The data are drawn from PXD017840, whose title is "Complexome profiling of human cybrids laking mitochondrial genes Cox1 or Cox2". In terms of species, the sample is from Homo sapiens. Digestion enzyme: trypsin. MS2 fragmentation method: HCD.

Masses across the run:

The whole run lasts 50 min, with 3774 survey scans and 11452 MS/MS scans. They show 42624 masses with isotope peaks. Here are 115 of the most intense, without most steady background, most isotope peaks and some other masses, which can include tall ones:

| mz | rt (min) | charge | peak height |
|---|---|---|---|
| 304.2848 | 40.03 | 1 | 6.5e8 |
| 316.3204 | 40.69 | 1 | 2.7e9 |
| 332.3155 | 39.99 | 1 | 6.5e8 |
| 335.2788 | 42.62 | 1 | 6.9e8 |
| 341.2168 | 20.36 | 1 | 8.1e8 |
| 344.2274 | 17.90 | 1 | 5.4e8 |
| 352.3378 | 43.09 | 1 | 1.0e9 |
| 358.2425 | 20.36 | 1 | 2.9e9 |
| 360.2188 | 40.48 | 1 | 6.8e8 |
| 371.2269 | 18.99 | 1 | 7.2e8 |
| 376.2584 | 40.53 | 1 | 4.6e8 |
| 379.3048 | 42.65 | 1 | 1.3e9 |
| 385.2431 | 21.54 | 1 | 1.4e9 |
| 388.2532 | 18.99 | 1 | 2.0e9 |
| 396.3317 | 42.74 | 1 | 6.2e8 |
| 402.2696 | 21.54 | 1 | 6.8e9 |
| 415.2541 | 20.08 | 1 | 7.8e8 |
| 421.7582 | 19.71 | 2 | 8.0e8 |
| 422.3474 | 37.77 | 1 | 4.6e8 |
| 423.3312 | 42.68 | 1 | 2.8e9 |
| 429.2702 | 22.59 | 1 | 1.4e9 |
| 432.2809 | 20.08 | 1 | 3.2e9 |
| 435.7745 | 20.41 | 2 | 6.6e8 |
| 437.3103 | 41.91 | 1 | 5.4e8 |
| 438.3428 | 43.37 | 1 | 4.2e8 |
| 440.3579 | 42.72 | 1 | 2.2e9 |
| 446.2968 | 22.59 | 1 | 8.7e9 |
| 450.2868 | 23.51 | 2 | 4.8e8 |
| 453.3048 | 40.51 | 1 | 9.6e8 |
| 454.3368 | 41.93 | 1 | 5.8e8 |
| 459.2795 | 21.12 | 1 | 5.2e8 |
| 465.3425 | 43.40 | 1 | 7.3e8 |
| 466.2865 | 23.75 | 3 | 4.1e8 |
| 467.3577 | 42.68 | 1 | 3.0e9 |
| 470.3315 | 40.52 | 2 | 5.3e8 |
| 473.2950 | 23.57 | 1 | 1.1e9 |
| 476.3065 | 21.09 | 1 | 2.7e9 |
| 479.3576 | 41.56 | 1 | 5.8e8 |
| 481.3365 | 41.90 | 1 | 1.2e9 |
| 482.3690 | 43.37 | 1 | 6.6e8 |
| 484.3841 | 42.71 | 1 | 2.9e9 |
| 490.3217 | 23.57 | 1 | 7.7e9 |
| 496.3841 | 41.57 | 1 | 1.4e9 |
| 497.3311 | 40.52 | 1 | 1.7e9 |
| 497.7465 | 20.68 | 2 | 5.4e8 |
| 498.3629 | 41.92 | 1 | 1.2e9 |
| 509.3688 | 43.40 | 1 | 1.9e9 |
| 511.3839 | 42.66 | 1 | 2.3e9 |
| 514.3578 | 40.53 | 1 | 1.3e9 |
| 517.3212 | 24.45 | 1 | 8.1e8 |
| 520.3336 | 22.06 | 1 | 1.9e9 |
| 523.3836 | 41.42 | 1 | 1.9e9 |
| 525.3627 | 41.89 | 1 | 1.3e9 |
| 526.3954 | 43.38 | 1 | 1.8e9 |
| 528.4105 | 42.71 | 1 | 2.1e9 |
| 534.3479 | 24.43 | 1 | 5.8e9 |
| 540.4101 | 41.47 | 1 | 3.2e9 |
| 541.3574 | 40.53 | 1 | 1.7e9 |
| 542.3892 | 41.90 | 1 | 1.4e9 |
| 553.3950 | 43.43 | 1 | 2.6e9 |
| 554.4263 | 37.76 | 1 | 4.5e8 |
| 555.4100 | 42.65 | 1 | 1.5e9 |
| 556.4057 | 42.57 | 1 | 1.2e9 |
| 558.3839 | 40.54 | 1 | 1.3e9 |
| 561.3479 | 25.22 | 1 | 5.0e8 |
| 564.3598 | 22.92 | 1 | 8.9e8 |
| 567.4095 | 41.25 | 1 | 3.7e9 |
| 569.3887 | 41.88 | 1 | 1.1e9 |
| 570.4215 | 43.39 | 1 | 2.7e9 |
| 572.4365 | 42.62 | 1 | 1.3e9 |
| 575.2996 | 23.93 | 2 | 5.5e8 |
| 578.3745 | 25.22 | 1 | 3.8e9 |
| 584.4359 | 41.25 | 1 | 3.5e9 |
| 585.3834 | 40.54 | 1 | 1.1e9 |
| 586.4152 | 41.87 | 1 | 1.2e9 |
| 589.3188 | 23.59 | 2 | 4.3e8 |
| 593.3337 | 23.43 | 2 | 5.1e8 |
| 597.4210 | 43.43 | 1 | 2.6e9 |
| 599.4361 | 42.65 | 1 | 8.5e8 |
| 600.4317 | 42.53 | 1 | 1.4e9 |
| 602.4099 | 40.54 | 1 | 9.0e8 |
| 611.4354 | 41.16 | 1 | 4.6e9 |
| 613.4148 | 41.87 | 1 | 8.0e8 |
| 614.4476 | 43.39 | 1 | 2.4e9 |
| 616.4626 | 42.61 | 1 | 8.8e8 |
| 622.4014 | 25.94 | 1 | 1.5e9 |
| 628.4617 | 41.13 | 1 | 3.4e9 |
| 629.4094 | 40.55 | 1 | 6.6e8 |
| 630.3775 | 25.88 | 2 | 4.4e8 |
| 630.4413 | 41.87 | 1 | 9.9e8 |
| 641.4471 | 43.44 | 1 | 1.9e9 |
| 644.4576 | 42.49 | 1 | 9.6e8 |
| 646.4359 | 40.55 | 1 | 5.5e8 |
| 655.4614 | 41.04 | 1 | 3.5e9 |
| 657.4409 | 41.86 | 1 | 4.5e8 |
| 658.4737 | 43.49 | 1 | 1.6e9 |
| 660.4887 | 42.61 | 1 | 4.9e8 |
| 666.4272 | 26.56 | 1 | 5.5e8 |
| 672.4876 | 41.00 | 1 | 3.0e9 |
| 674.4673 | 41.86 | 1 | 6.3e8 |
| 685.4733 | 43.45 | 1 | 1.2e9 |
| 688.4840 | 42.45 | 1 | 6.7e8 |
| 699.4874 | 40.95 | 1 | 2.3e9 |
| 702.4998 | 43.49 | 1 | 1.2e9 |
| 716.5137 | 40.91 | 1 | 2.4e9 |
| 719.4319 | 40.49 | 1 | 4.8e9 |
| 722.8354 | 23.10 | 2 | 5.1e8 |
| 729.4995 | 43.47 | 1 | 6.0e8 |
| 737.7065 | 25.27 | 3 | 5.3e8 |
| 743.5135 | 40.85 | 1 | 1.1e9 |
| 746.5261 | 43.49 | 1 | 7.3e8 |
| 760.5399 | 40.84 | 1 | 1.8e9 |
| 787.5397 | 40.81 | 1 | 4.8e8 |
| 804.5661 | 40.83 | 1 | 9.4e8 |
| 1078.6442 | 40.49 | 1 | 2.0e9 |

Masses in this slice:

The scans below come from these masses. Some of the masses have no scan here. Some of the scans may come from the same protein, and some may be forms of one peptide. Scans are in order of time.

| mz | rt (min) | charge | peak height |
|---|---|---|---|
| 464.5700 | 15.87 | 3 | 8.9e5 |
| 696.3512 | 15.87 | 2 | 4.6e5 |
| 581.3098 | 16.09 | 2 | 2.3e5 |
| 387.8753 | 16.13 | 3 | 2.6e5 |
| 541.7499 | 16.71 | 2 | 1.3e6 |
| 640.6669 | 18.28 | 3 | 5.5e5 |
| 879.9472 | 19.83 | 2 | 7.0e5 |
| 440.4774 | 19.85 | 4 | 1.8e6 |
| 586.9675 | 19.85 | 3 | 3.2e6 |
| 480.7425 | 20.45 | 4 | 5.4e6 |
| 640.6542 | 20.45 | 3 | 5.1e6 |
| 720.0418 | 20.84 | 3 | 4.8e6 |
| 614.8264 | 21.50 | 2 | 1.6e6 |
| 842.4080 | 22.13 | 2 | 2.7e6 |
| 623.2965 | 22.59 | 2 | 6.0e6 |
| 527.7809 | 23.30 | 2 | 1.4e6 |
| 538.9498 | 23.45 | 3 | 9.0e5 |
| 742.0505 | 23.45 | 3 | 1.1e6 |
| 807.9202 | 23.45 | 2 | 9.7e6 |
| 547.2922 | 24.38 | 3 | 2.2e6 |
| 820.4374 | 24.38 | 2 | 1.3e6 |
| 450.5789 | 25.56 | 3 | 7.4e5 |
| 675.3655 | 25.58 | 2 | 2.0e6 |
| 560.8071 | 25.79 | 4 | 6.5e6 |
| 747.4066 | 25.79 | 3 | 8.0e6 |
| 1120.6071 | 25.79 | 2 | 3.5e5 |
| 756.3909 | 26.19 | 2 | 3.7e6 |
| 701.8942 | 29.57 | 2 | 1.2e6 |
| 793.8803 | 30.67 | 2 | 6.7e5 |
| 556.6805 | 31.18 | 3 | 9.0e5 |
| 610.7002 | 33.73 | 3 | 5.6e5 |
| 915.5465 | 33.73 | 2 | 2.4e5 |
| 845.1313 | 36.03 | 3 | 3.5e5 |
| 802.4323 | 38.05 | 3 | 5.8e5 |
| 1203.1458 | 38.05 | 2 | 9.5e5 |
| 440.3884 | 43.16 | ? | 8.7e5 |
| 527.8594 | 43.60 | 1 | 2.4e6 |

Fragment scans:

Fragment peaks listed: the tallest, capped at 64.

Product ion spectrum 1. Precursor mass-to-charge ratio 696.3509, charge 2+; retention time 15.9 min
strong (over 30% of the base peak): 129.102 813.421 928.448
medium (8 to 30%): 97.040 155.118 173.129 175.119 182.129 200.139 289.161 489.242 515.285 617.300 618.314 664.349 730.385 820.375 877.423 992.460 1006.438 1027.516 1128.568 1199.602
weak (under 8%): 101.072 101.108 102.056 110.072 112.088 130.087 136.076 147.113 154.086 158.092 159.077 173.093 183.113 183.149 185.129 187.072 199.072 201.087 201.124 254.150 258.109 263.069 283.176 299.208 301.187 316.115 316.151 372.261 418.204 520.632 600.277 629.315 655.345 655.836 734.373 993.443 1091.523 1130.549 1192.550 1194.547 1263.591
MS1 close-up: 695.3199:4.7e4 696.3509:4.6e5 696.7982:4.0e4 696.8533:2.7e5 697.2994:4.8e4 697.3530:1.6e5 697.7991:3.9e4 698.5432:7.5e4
Proposed peptides:
* KATVDM(+15.99)LQAEGGR - 99%
Fragment matches: 101.072 (Imm-Q), 101.108 (a1), 102.056 (Imm-E), 112.088 (Imm-R-NH3), 158.092 (y1-NH3), 175.119 (y1), 182.129 (b2-H2O), 183.113 (b2-NH3), 200.139 (b2), 258.109 (AEG internal), 283.176 (b3-H2O), 289.161 (y3), 301.187 (b3), 316.151 (TVD internal), 418.204 (y4), 489.242 (y5), 515.285 (b5), 600.277 (y6-NH3), 617.300 (y6), 664.349 (prec-CH4SO²⁺), 730.385 (y7), 813.421 (y8-CH4SO), 877.423 (y8), 928.448 (y9-CH4SO), 992.460 (y9), 1027.516 (y10-CH4SO), 1091.523 (y10), 1128.568 (y11-CH4SO), 1192.550 (y11), 1199.602 (y12-CH4SO), 1263.591 (y12)

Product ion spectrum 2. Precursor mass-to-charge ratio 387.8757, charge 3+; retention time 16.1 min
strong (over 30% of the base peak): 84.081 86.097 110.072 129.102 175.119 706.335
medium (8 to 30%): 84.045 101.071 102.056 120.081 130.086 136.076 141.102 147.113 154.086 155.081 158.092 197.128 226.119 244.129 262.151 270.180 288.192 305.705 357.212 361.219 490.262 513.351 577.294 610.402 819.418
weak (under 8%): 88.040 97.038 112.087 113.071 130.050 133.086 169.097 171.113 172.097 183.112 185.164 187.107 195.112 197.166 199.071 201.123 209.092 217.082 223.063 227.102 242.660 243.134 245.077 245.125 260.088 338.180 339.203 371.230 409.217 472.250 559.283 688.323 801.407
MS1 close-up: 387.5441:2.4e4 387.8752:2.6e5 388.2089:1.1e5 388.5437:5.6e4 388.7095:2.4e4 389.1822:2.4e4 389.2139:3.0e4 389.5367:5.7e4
Proposed peptides:
* VDKLESEVSR - 99%
Fragment matches: 84.045 (Imm-E-H2O), 84.081 (Imm-K-NH3), 86.097 (Imm-L/I), 88.040 (Imm-D), 102.056 (Imm-E), 112.087 (Imm-R-NH3), 158.092 (y1-NH3), 175.119 (y1), 187.107 (a2), 245.125 (y2-NH3), 262.151 (y2), 357.212 (DKL internal), 361.219 (y3), 371.230 (KLE internal), 472.250 (y4-H2O), 490.262 (y4), 559.283 (y5-H2O), 577.294 (y5), 688.323 (y6-H2O), 706.335 (y6), 819.418 (y7)

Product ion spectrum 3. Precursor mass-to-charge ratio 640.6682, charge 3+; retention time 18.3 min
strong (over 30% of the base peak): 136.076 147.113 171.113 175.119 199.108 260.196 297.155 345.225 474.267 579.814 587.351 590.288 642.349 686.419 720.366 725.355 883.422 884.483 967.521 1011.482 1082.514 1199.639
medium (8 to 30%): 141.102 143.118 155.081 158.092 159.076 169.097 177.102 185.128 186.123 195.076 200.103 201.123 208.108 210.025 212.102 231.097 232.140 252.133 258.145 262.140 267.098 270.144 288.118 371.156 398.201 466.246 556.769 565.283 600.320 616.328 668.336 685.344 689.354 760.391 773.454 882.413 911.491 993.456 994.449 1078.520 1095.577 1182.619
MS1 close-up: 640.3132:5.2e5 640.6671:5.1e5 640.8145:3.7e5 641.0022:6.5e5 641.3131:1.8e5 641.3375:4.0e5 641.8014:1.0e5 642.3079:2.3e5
Proposed peptides:
* (+57.02)-KTESAVSQMQSVIELGR - 60%
* K(+57.02)TESAVSQMQSVIELGR - 15%
Same sequence; the site is what is uncertain.
Fragment matches, taking the likeliest candidate: 158.092 (y1-NH3), 175.119 (y1), 186.123 (b1), 232.140 (y2), 258.145 (SAV internal), 270.144 (b2-NH3), 288.118 (ESA internal), 345.225 (y3), 398.201 (b3-H2O), 474.267 (y4), 587.351 (y5), 686.419 (y6), 760.391 (b7), 773.454 (y7), 884.483 (y8-NH3)

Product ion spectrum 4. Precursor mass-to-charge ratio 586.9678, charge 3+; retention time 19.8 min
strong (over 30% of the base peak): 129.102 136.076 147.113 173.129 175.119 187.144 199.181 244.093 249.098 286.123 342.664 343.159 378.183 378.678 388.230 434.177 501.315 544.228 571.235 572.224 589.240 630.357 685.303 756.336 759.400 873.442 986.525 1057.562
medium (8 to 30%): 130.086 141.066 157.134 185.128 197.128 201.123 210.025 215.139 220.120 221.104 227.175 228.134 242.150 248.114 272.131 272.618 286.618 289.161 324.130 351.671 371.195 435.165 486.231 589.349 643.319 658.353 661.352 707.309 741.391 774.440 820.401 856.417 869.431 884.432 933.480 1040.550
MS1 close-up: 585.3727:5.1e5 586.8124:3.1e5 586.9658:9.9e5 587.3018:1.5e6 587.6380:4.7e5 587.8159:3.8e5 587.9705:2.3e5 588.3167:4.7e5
Proposed peptides:
* QHADHLALNEEIVNR - 99%
Fragment matches: 157.134 (LA-CO internal), 175.119 (y1), 185.128 (LA internal), 228.134 (LN internal), 244.093 (NE internal), 248.114 (b2-H2O), 249.098 (b2-NH3), 286.123 (b5-H2O²⁺), 286.618 (b5-NH3²⁺), 289.161 (y2), 324.130 (HAD internal), 342.664 (b6-H2O²⁺), 343.159 (b6-NH3²⁺), 351.671 (b6²⁺), 371.195 (y6-H2O²⁺), 378.183 (b7-H2O²⁺), 378.678 (b7-NH3²⁺), 388.230 (y3), 434.177 (b4-H2O), 435.165 (b4-NH3), 501.315 (y4), 571.235 (b5-H2O), 572.224 (b5-NH3), 630.357 (y5), 685.303 (b6-NH3), 741.391 (y6-H2O), 756.336 (b7-NH3), 759.400 (y6), 856.417 (y7-NH3), 869.431 (b8-NH3), 873.442 (y7), 986.525 (y8), 1057.562 (y9)

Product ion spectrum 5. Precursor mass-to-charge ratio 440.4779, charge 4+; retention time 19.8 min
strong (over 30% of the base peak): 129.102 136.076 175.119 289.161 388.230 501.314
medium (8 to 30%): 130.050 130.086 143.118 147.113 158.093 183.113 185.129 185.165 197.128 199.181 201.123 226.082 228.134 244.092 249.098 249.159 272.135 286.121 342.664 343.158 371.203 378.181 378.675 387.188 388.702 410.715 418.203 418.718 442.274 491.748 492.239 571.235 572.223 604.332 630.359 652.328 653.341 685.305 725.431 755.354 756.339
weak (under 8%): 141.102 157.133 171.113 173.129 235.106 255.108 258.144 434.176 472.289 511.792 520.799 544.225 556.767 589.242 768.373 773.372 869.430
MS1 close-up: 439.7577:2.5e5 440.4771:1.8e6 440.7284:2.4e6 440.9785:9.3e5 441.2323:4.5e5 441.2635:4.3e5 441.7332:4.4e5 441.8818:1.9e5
The same neutral mass as scan 4, at another charge and at about the same time. The peaks in common include that scan's y1, y2, y3, y4 and y5.
Proposed peptides:
* QHADHLALNEEIVNR - 99%
Fragment matches: 157.133 (LA-CO internal), 158.093 (y1-NH3), 175.119 (y1), 185.129 (LA internal), 226.082 (NE-H2O internal), 228.134 (LN internal), 244.092 (NE internal), 249.098 (b2-NH3), 272.135 (y2-NH3), 286.121 (b5-H2O²⁺), 289.161 (y2), 342.664 (b6-H2O²⁺), 343.158 (b6-NH3²⁺), 371.203 (y3-NH3), 378.181 (b7-H2O²⁺), 378.675 (b7-NH3²⁺), 387.188 (b7²⁺), 388.230 (y3), 434.176 (b4-H2O), 491.748 (b9-H2O²⁺), 492.239 (b9-NH3²⁺), 501.314 (y4), 571.235 (b5-H2O), 572.223 (b5-NH3), 589.242 (b5), 630.359 (y5), 685.305 (b6-NH3), 755.354 (b7-H2O), 756.339 (b7-NH3), 773.372 (b7), 869.430 (b8-NH3)

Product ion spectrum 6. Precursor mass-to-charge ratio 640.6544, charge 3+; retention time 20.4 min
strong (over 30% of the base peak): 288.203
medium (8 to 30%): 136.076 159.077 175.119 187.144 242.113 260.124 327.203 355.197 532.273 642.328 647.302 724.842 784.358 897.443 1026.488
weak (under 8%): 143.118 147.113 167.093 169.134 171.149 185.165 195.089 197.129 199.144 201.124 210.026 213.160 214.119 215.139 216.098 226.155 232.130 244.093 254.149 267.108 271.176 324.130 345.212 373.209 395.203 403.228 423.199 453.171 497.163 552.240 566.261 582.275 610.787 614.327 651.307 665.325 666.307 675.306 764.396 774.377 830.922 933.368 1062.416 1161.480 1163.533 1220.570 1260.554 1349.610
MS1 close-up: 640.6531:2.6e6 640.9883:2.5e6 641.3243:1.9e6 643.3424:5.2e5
Proposed peptides:
* TGTIVVEGHELHDEDIR - 99%
Fragment matches: 159.077 (b2), 167.093 (GH-CO internal), 171.149 (VV-CO internal), 175.119 (y1), 185.165 (IV-CO internal), 187.144 (TI-CO internal), 195.089 (GH internal), 197.129 (TI-H2O internal), 199.144 (VV internal), 213.160 (IV internal), 215.139 (TI internal), 232.130 (a3), 242.113 (b3-H2O), 260.124 (b3), 267.108 (HE internal), 271.176 (y2-NH3), 288.203 (y2), 324.130 (EGH internal), 345.212 (a4), 355.197 (b4-H2O), 373.209 (b4), 403.228 (y3), 423.199 (VEGH internal), 453.171 (EGHE internal), 497.163 (HDED internal), 532.273 (y4), 582.275 (y9²⁺), 610.787 (y10²⁺), 647.302 (y5), 666.307 (y11-H2O²⁺), 675.306 (y11²⁺), 724.842 (y12²⁺), 774.377 (y13²⁺), 784.358 (y6), 830.922 (y14²⁺), 897.443 (y7), 1026.488 (y8), 1220.570 (y10), 1349.610 (y11)

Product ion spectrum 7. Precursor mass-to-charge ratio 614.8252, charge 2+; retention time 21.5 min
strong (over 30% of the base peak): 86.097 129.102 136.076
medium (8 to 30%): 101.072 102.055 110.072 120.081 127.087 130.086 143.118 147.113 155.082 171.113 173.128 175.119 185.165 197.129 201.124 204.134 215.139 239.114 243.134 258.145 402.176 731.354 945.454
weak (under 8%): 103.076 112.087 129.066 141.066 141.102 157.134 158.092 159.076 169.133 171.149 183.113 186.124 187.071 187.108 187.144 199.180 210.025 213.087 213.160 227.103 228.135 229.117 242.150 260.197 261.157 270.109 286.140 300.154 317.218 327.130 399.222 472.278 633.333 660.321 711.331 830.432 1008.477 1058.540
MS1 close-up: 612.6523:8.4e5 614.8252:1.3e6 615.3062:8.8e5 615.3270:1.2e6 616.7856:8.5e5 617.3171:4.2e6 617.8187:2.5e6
Proposed peptides:
* AVLDVANHFSR - 99%
Fragment matches: 86.097 (Imm-L/I), 110.072 (Imm-H), 112.087 (Imm-R-NH3), 120.081 (Imm-F), 143.118 (a2), 158.092 (y1-NH3), 171.113 (b2), 175.119 (y1), 286.140 (DVA internal), 399.222 (b4), 660.321 (y5), 731.354 (y6), 830.432 (y7), 945.454 (y8), 1058.540 (y9)

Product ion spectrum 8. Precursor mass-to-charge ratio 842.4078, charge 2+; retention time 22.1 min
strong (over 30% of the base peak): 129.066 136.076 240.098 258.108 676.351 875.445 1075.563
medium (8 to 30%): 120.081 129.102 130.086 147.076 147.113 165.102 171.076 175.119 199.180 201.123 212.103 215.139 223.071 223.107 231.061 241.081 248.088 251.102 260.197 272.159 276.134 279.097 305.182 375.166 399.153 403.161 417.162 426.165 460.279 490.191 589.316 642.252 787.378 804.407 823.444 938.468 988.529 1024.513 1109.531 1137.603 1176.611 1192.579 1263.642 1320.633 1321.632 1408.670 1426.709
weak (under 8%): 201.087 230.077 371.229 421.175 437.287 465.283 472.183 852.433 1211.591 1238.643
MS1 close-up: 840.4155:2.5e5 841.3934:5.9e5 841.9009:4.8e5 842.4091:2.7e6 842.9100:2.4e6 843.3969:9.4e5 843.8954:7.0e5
Proposed peptides:
* EQYSTSLAQSEAELK - 99%
Fragment matches: 129.102 (y1-H2O), 130.086 (y1-NH3), 136.076 (Imm-Y), 147.113 (y1), 201.087 (EA internal), 201.123 (SL internal), 223.107 (YS-CO internal), 240.098 (b2-H2O), 241.081 (b2-NH3), 251.102 (YS internal), 258.108 (b2), 260.197 (y2), 272.159 (SLA internal), 371.229 (y3-H2O), 403.161 (b3-H2O), 417.162 (SEAE internal), 421.175 (b3), 460.279 (y4), 490.191 (b4-H2O), 589.316 (y5), 676.351 (y6), 787.378 (y7-NH3), 804.407 (y7), 875.445 (y8), 988.529 (y9), 1075.563 (y10), 1176.611 (y11), 1263.642 (y12), 1426.709 (y13)

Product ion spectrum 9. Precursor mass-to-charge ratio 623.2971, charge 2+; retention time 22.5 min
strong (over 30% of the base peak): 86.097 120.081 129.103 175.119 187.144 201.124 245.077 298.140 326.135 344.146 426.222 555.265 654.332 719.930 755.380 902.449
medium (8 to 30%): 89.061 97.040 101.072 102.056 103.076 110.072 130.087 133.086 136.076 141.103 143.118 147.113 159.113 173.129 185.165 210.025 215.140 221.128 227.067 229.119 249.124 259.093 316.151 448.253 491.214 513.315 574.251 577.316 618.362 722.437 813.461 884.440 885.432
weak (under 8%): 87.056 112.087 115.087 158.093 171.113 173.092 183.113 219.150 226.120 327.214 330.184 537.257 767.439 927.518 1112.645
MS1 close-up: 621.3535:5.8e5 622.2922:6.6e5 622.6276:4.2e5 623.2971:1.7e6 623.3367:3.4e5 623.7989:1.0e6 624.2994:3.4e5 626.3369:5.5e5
Proposed peptides:
* VEDFQQHSQK - 85%
Fragment matches: 101.072 (Imm-Q), 102.056 (Imm-E), 110.072 (Imm-H), 120.081 (Imm-F), 129.103 (y1-H2O), 130.087 (y1-NH3), 147.113 (y1), 201.124 (a2), 229.119 (b2), 316.151 (a3), 326.135 (b3-H2O), 344.146 (b3), 491.214 (b4), 755.380 (y6), 884.440 (y7-H2O), 902.449 (y7)

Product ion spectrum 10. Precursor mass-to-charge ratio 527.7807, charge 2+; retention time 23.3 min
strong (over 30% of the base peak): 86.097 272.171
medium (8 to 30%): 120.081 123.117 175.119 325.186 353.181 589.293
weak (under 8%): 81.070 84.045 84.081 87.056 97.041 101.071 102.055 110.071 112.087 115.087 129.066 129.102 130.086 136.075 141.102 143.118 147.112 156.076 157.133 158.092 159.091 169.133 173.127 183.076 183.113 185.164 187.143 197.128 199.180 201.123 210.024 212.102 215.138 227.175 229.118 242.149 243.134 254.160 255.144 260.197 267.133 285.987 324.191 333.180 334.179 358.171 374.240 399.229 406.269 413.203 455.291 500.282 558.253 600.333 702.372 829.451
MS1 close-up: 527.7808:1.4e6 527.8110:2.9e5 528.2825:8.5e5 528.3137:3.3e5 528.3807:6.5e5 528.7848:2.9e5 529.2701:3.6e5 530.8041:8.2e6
Proposed peptides:
* (-17.03)-QAGLLTTDPR - 99%
Fragment matches: 84.045 (a1), 86.097 (Imm-L/I), 101.071 (Imm-Q), 112.087 (Imm-R-NH3), 129.066 (AG internal), 158.092 (y1-NH3), 175.119 (y1), 183.076 (b2), 187.143 (LT-CO internal), 197.128 (LT-H2O internal), 199.180 (LL-CO internal), 212.102 (a3), 215.138 (LT internal), 227.175 (LL internal), 242.149 (AGL internal), 254.160 (y2-H2O), 255.144 (y2-NH3), 272.171 (y2), 325.186 (a4), 353.181 (b4), 399.229 (y7-H2O²⁺), 589.293 (y5), 702.372 (y6)

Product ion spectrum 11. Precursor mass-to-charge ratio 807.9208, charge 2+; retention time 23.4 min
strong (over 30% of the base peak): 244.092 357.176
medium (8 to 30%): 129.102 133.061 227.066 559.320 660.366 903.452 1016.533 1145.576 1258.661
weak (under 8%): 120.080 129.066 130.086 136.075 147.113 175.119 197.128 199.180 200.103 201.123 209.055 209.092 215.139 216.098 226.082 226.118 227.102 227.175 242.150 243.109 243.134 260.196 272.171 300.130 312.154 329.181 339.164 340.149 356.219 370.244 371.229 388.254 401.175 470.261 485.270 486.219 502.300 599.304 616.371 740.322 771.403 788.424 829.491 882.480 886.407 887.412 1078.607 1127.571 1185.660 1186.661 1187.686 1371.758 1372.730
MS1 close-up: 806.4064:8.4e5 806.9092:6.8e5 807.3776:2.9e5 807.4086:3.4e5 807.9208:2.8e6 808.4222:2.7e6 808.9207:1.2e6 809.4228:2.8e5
Proposed peptides:
* DQIIELDQTGNQLK - 99%
Fragment matches: 129.102 (y1-H2O), 130.086 (y1-NH3), 147.113 (y1), 199.180 (II-CO internal), 215.139 (IE-CO internal), 216.098 (a2), 226.082 (b2-H2O), 227.066 (b2-NH3), 227.175 (II internal), 242.150 (QI internal), 243.109 (NQ internal), 243.134 (IE internal), 244.092 (b2), 260.196 (y2), 300.130 (GNQ internal), 329.181 (a3), 339.164 (b3-H2O), 340.149 (b3-NH3), 356.219 (IIE internal), 357.176 (b3), 370.244 (y3-H2O), 371.229 (y3-NH3), 388.254 (y3), 401.175 (QTGN internal), 470.261 (b4), 485.270 (y4-NH3), 486.219 (ELDQ internal), 502.300 (y4), 559.320 (y5), 599.304 (b5), 660.366 (y6), 771.403 (y7-NH3), 788.424 (y7), 903.452 (y8), 1016.533 (y9), 1127.571 (y10-H2O), 1145.576 (y10), 1258.661 (y11)

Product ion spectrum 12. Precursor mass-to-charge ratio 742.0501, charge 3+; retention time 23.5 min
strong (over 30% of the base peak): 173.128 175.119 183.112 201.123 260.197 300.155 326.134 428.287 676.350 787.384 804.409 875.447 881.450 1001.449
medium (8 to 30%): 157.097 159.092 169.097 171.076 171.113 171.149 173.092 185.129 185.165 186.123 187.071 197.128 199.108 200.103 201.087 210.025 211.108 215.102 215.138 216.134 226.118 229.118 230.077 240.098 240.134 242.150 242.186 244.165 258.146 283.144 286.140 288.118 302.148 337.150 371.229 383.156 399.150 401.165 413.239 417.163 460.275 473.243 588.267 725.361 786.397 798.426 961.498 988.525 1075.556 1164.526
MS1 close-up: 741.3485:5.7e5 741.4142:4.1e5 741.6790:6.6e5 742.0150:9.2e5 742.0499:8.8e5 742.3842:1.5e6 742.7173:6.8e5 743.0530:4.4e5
Relative to scan 8, this peptide measures about 540.33 Da heavier. Shared peaks include that scan's y2, y4, y6, y7, y8, y9 and y10. Shifted by that mass: scan 8's b3 to 961.498 (b8 here).
Proposed peptides:
* LGELKEQYSTSLAQSEAELK - 99%
Fragment matches: 171.113 (b2), 242.186 (y2-H2O), 260.197 (y2), 288.118 (SEA internal), 300.155 (b3), 371.229 (y3-H2O), 413.239 (b4), 417.163 (SEAE internal), 460.275 (y4), 676.350 (y6), 786.397 (y7-H2O), 787.384 (y7-NH3), 804.409 (y7), 875.447 (y8), 961.498 (b8), 988.525 (y9), 1075.556 (y10)

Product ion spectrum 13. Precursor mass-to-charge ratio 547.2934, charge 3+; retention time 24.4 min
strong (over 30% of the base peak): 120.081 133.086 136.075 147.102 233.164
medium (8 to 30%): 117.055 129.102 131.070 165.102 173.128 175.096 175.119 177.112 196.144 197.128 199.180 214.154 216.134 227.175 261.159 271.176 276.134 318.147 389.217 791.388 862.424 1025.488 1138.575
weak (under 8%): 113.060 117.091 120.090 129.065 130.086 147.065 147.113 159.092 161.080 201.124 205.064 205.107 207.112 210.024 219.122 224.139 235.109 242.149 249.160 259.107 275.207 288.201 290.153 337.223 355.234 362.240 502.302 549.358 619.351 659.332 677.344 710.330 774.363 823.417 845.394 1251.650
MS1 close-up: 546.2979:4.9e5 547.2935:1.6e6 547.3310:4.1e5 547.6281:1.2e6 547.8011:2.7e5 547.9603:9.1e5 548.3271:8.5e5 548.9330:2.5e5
Proposed peptides:
* IFQILYANEGESKK - 99%
Fragment matches: 120.081 (Imm-F), 129.102 (y1-H2O), 130.086 (y1-NH3), 136.075 (Imm-Y), 147.113 (y1), 233.164 (a2), 261.159 (b2), 275.207 (y2), 355.234 (QIL internal), 362.240 (y3), 389.217 (b3), 502.302 (b4), 659.332 (y6-H2O), 677.344 (y6), 774.363 (y7-NH3), 791.388 (y7), 845.394 (y8-NH3), 862.424 (y8), 1025.488 (y9), 1138.575 (y10), 1251.650 (y11)

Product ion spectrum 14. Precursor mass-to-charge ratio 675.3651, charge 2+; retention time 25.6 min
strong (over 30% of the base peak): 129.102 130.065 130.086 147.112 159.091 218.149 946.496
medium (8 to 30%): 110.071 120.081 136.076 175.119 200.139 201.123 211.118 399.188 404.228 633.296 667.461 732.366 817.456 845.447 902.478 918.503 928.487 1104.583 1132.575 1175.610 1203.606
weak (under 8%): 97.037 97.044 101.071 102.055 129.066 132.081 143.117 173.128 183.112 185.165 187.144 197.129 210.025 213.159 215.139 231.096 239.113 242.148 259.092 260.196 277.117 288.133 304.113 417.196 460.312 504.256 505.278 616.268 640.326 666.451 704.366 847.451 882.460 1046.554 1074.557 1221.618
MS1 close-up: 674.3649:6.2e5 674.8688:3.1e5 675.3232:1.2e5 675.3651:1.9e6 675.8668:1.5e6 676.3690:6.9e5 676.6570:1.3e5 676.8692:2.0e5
Proposed peptides:
* ARFEEVLTWAK - 99%
Fragment matches: 102.055 (Imm-E), 120.081 (Imm-F), 129.102 (y1-H2O), 130.086 (y1-NH3), 147.112 (y1), 159.091 (Imm-W), 185.165 (VL-CO internal), 187.144 (LT-CO internal), 197.129 (LT-H2O internal), 200.139 (y2-H2O), 201.123 (y2-NH3), 211.118 (b2-NH3), 213.159 (VL internal), 215.139 (LT internal), 218.149 (y2), 231.096 (EE-CO internal), 259.092 (EE internal), 277.117 (FE internal), 288.133 (TW internal), 404.228 (y3), 504.256 (b4), 505.278 (y4), 616.268 (b5-NH3), 633.296 (b5), 704.366 (a6), 732.366 (b6), 817.456 (a7), 845.447 (b7), 918.503 (a8), 928.487 (b8-H2O), 946.496 (b8), 1104.583 (a9), 1132.575 (b9), 1175.610 (a10), 1203.606 (b10)

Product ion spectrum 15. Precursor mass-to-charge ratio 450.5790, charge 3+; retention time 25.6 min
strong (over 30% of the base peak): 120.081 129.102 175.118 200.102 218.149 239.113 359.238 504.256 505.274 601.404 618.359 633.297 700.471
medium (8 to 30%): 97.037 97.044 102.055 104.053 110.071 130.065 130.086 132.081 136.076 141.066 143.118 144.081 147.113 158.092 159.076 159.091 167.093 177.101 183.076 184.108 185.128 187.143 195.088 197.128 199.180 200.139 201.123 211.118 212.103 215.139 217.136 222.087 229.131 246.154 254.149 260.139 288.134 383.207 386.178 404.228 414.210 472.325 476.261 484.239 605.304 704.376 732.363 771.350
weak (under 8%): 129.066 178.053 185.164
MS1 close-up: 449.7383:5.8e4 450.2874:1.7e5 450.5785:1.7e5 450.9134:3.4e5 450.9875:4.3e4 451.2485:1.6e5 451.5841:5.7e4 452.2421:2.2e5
Same neutral mass as scan 14, in a different charge state and at about the same time. Shared peaks include scan 14's b4, b5, b6, y1, y2, y3 and y4.
Proposed peptides:
* ARFEEVLTWAK - 99%
Fragment matches: 102.055 (Imm-E), 120.081 (Imm-F), 129.102 (y1-H2O), 130.086 (y1-NH3), 147.113 (y1), 159.091 (Imm-W), 200.139 (y2-H2O), 201.123 (y2-NH3), 211.118 (b2-NH3), 218.149 (y2), 404.228 (y3), 476.261 (a4), 504.256 (b4), 505.274 (y4), 605.304 (a5), 618.359 (y5), 633.297 (b5), 732.363 (b6)

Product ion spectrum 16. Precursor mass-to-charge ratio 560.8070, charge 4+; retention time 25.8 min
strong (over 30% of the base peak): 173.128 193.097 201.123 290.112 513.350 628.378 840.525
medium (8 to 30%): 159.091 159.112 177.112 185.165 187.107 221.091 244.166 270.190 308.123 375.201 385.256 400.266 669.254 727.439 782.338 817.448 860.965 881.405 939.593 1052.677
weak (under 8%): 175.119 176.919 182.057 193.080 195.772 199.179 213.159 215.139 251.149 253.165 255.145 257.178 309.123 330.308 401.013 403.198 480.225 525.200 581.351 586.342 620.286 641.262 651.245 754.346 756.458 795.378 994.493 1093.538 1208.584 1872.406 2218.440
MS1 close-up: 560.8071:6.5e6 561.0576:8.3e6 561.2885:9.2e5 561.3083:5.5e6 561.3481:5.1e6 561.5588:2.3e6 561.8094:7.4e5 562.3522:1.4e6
Proposed peptides:
* GYSLVSGGTDNHLVLVDLRPK - 99%
Fragment matches: 159.112 (VS-CO internal), 173.128 (SL-CO internal), 185.165 (LV-CO internal), 187.107 (VS internal), 193.097 (a2), 201.123 (SL internal), 213.159 (LV internal), 221.091 (b2), 244.166 (y2), 251.149 (HL internal), 257.178 (y4²⁺), 270.190 (LR internal), 290.112 (b3-H2O), 308.123 (b3), 400.266 (y3), 403.198 (b4-H2O), 513.350 (y4), 628.378 (y5), 727.439 (y6), 817.448 (y15²⁺), 840.525 (y7), 860.965 (y16²⁺), 939.593 (y8), 1052.677 (y9)

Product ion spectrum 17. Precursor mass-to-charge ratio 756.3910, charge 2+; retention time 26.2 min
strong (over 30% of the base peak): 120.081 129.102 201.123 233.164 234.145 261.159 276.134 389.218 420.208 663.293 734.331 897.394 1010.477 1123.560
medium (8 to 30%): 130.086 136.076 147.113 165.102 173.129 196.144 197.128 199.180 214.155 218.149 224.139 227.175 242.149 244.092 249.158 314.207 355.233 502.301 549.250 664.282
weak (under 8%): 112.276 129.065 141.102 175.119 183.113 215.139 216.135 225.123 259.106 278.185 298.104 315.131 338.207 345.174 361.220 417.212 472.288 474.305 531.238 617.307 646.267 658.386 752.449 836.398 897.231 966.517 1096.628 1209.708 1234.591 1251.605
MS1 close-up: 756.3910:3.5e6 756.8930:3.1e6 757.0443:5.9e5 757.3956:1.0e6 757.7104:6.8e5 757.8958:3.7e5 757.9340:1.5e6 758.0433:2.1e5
Against scan 13, the neutral mass is about 128.09 Da lighter. The peaks in common include scan 13's b2, b3, b4 and y1. Shifted by that mass: that scan's y3 to 234.145 (y2 here), y6 to 549.250 (y5 here), y7 to 663.293 (y6 here), y8 to 734.331 (y7 here), y9 to 897.394 (y8 here).
Proposed peptides:
* IFQILYANEGESK - 99%
Fragment matches: 120.081 (Imm-F), 129.102 (y1-H2O), 130.086 (y1-NH3), 136.076 (Imm-Y), 147.113 (y1), 199.180 (IL-CO internal), 214.155 (QI-CO internal), 216.135 (y2-H2O), 227.175 (IL internal), 233.164 (a2), 234.145 (y2), 242.149 (QI internal), 244.092 (NE internal), 261.159 (b2), 276.134 (FQ internal), 315.131 (ANE internal), 345.174 (y3-H2O), 355.233 (QIL internal), 361.220 (a3), 389.218 (b3), 420.208 (y4), 474.305 (a4), 502.301 (b4), 531.238 (y5-H2O), 549.250 (y5), 617.307 (y11-H2O²⁺), 646.267 (y6-NH3), 663.293 (y6), 734.331 (y7), 897.394 (y8), 1010.477 (y9), 1123.560 (y10), 1234.591 (y11-NH3)

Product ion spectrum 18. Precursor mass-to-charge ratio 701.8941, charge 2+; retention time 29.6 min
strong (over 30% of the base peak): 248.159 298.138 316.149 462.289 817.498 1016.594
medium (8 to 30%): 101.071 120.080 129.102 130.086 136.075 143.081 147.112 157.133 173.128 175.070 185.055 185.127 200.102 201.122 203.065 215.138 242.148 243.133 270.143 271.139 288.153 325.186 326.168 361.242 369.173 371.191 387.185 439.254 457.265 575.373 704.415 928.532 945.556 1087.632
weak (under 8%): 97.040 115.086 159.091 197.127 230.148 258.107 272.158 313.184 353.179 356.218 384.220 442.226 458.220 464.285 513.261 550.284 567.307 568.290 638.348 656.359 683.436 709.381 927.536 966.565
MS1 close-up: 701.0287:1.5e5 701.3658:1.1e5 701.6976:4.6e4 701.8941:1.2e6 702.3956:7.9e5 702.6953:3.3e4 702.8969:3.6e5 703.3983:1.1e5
Proposed peptides:
* DSLAAQLEITLTK - 99%
Fragment matches: 101.071 (Imm-Q), 115.086 (AA-CO internal), 129.102 (y1-H2O), 130.086 (y1-NH3), 143.081 (AA internal), 147.112 (y1), 157.133 (LA-CO internal), 173.128 (SL-CO internal), 175.070 (a2), 185.055 (b2-H2O), 185.127 (LA internal), 197.127 (IT-H2O internal), 200.102 (AQ internal), 201.122 (SL internal), 203.065 (b2), 215.138 (IT internal), 230.148 (y2-H2O), 242.148 (QL internal), 243.133 (LE internal), 248.159 (y2), 271.139 (AAQ internal), 272.158 (SLA internal), 288.153 (a3), 298.138 (b3-H2O), 313.184 (AQL internal), 316.149 (b3), 353.179 (QLE-H2O internal), 356.218 (LEI internal), 361.242 (y3), 369.173 (b4-H2O), 371.191 (QLE internal), 384.220 (LAAQ internal), 387.185 (b4), 442.226 (AQLE internal), 457.265 (LEIT internal), 458.220 (b5), 462.289 (y4), 575.373 (y5), 704.415 (y6), 817.498 (y7), 928.532 (y8-NH3), 945.556 (y8), 1016.594 (y9), 1087.632 (y10)

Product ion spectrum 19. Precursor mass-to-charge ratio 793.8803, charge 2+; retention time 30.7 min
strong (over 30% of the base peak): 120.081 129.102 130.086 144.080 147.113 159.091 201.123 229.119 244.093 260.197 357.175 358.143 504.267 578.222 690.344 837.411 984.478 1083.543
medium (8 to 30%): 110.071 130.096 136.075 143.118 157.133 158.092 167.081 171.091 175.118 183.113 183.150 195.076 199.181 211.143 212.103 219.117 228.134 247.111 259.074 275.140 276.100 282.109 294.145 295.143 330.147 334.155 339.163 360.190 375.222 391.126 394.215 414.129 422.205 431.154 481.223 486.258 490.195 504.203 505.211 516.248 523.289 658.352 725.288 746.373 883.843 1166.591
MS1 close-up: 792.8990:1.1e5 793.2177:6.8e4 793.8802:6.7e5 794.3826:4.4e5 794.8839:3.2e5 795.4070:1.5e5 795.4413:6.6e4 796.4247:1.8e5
Proposed peptides:
* LDQM(+15.99)VFFWEDIK - 99%
Fragment matches: 120.081 (Imm-F), 129.102 (y1-H2O), 130.086 (y1-NH3), 147.113 (y1), 159.091 (Imm-W), 201.123 (a2), 219.117 (M(+15.99)V-CO internal), 229.119 (b2), 244.093 (DQ internal), 247.111 (M(+15.99)V internal), 260.197 (y2), 276.100 (QM(+15.99) internal), 295.143 (FF internal), 334.155 (FW internal), 339.163 (b3-H2O), 357.175 (b3), 375.222 (y3), 391.126 (DQM(+15.99) internal), 431.154 (WED internal), 481.223 (FFW internal), 486.258 (y4-H2O), 490.195 (DQM(+15.99)V internal), 504.203 (b4), 504.267 (y4), 578.222 (FWED internal), 690.344 (y5), 837.411 (y6), 984.478 (y7), 1083.543 (y8), 1166.591 (y9-CH4SO)

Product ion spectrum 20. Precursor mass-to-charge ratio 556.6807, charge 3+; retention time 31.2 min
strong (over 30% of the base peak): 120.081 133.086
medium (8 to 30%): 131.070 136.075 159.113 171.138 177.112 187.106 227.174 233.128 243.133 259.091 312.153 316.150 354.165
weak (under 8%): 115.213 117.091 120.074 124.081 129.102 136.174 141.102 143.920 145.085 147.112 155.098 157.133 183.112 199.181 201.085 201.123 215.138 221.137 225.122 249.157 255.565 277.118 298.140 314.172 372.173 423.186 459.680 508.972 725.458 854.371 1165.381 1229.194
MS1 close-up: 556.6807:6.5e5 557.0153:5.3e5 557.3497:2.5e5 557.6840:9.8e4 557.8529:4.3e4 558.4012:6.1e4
Proposed peptides: no confident match

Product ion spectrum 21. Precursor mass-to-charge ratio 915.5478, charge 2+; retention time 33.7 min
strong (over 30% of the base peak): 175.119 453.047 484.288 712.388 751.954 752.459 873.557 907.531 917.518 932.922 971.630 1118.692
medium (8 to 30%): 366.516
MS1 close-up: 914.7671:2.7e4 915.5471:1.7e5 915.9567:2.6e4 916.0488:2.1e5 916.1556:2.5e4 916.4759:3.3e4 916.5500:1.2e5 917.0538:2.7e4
Proposed peptides:
* VLDRLDFVLTSLVALR - 90%
Fragment matches: 175.119 (y1), 484.288 (b4), 751.954 (y13²⁺), 752.459 (y13²⁺ isotope), 971.630 (y9), 1118.692 (y10)

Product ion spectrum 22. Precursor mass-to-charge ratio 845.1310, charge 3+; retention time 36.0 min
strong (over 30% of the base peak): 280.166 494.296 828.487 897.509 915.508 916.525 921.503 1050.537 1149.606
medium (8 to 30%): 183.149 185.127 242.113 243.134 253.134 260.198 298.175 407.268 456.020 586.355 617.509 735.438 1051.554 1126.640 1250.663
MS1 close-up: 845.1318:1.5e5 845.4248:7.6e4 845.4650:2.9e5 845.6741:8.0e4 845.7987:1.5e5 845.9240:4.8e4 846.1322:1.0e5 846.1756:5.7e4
Proposed peptides:
* KTATALLESPLSATVEDALQSFLK - 90%
Fragment matches: 185.127 (AL internal), 243.134 (LE internal), 260.198 (y2), 280.166 (SPL-H2O internal), 298.175 (SPL internal), 407.268 (y3), 494.296 (y4), 586.355 (b6), 735.438 (y6), 828.487 (b8), 897.509 (b9-H2O), 915.508 (b9), 921.503 (y8), 1050.537 (y9), 1149.606 (y10), 1250.663 (y11)

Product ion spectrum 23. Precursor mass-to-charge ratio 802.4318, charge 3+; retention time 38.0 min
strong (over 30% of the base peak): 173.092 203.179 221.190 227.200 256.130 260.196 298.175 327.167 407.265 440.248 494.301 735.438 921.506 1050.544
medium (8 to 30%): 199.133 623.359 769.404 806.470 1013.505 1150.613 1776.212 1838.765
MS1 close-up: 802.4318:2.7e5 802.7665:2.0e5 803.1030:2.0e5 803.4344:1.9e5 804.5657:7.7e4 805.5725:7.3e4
Relative to scan 22, the neutral mass is about 128.10 Da lighter. Recurring here: scan 22's y2, y3, y4, y6, y8 and y9.
Proposed peptides:
* TATALLESPLSATVEDALQSFLK - 90%
Fragment matches: 173.092 (b2), 256.130 (b3-H2O), 260.196 (y2), 298.175 (SPL internal), 327.167 (b4-H2O), 407.265 (y3), 440.248 (b5-H2O), 494.301 (y4), 735.438 (y6), 769.404 (b8-H2O), 806.470 (y7), 921.506 (y8), 1050.544 (y9)

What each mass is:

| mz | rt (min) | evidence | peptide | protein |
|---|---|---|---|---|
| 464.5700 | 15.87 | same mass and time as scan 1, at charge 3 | KATVDM(+15.99)LQAEGGR | MACF1 |
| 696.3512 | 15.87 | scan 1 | KATVDM(+15.99)LQAEGGR | MACF1 |
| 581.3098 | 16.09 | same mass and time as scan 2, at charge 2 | VDKLESEVSR | CCDC88A |
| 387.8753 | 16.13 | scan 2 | VDKLESEVSR | CCDC88A |
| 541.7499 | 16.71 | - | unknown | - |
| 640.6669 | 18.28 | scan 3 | (+57.02)-KTESAVSQMQSVIELGR (uncertain) | IARS1, if the peptide is right |
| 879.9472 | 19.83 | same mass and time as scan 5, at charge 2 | QHADHLALNEEIVNR | a variant or close relative of MACF1 |
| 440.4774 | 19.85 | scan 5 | QHADHLALNEEIVNR | a variant or close relative of MACF1 |
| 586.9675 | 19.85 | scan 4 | QHADHLALNEEIVNR | a variant or close relative of MACF1 |
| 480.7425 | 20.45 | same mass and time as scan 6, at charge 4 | TGTIVVEGHELHDEDIR | IARS1 |
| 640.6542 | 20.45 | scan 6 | TGTIVVEGHELHDEDIR | IARS1 |
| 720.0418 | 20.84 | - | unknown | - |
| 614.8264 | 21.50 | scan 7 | AVLDVANHFSR | PEX13 |
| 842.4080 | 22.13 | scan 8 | EQYSTSLAQSEAELK | MACF1 |
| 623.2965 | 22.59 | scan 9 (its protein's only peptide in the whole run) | VEDFQQHSQK | KDM5B (rests on one peptide) |
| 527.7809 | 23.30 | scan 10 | (-17.03)-QAGLLTTDPR | MRPS9 |
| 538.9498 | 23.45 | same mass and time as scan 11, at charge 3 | DQIIELDQTGNQLK | MACF1 |
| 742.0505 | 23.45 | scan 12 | LGELKEQYSTSLAQSEAELK | MACF1 |
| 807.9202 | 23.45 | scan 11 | DQIIELDQTGNQLK | MACF1 |
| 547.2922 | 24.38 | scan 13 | IFQILYANEGESKK | ROCK2 |
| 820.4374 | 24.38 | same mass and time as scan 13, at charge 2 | IFQILYANEGESKK | ROCK2 |
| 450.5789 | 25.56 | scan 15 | ARFEEVLTWAK | MACF1 |
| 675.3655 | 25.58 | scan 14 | ARFEEVLTWAK | MACF1 |
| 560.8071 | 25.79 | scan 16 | GYSLVSGGTDNHLVLVDLRPK | SHMT2 |
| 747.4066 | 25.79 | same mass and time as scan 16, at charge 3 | GYSLVSGGTDNHLVLVDLRPK | SHMT2 |
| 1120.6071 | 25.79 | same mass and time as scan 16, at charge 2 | GYSLVSGGTDNHLVLVDLRPK | SHMT2 |
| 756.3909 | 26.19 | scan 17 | IFQILYANEGESK | ROCK2 |
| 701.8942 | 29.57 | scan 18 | DSLAAQLEITLTK | ROCK2 |
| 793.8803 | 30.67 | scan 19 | LDQM(+15.99)VFFWEDIK | MACF1 |
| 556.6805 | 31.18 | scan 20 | unknown | - |
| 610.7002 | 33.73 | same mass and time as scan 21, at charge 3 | VLDRLDFVLTSLVALR | RMDN3 |
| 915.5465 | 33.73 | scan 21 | VLDRLDFVLTSLVALR | RMDN3 |
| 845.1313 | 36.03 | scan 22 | KTATALLESPLSATVEDALQSFLK | RMDN3 |
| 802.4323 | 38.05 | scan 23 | TATALLESPLSATVEDALQSFLK | RMDN3 |
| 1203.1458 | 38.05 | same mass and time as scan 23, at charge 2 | TATALLESPLSATVEDALQSFLK | RMDN3 |
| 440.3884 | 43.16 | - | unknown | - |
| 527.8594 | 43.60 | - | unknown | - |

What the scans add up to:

- Scans 1, 4, 5, 8, 11, 12, 14, 15 and 19: 7 peptides of Microtubule-actin cross-linking factor 1, isoforms 1/2/3/4/5 (MACF1, Q9UPN3) or of its close relatives.
- Scans 13, 17 and 18: 3 peptides of Rho-associated protein kinase 2 (ROCK2, O75116). These scans cover residues 909-921 and 1227-1240 of its 1388 residues.
- Scans 21, 22 and 23: 3 peptides of Regulator of microtubule dynamics protein 3 (RMDN3, Q96TC7). These scans cover residues 90-105 and 385-408 of its 470 residues.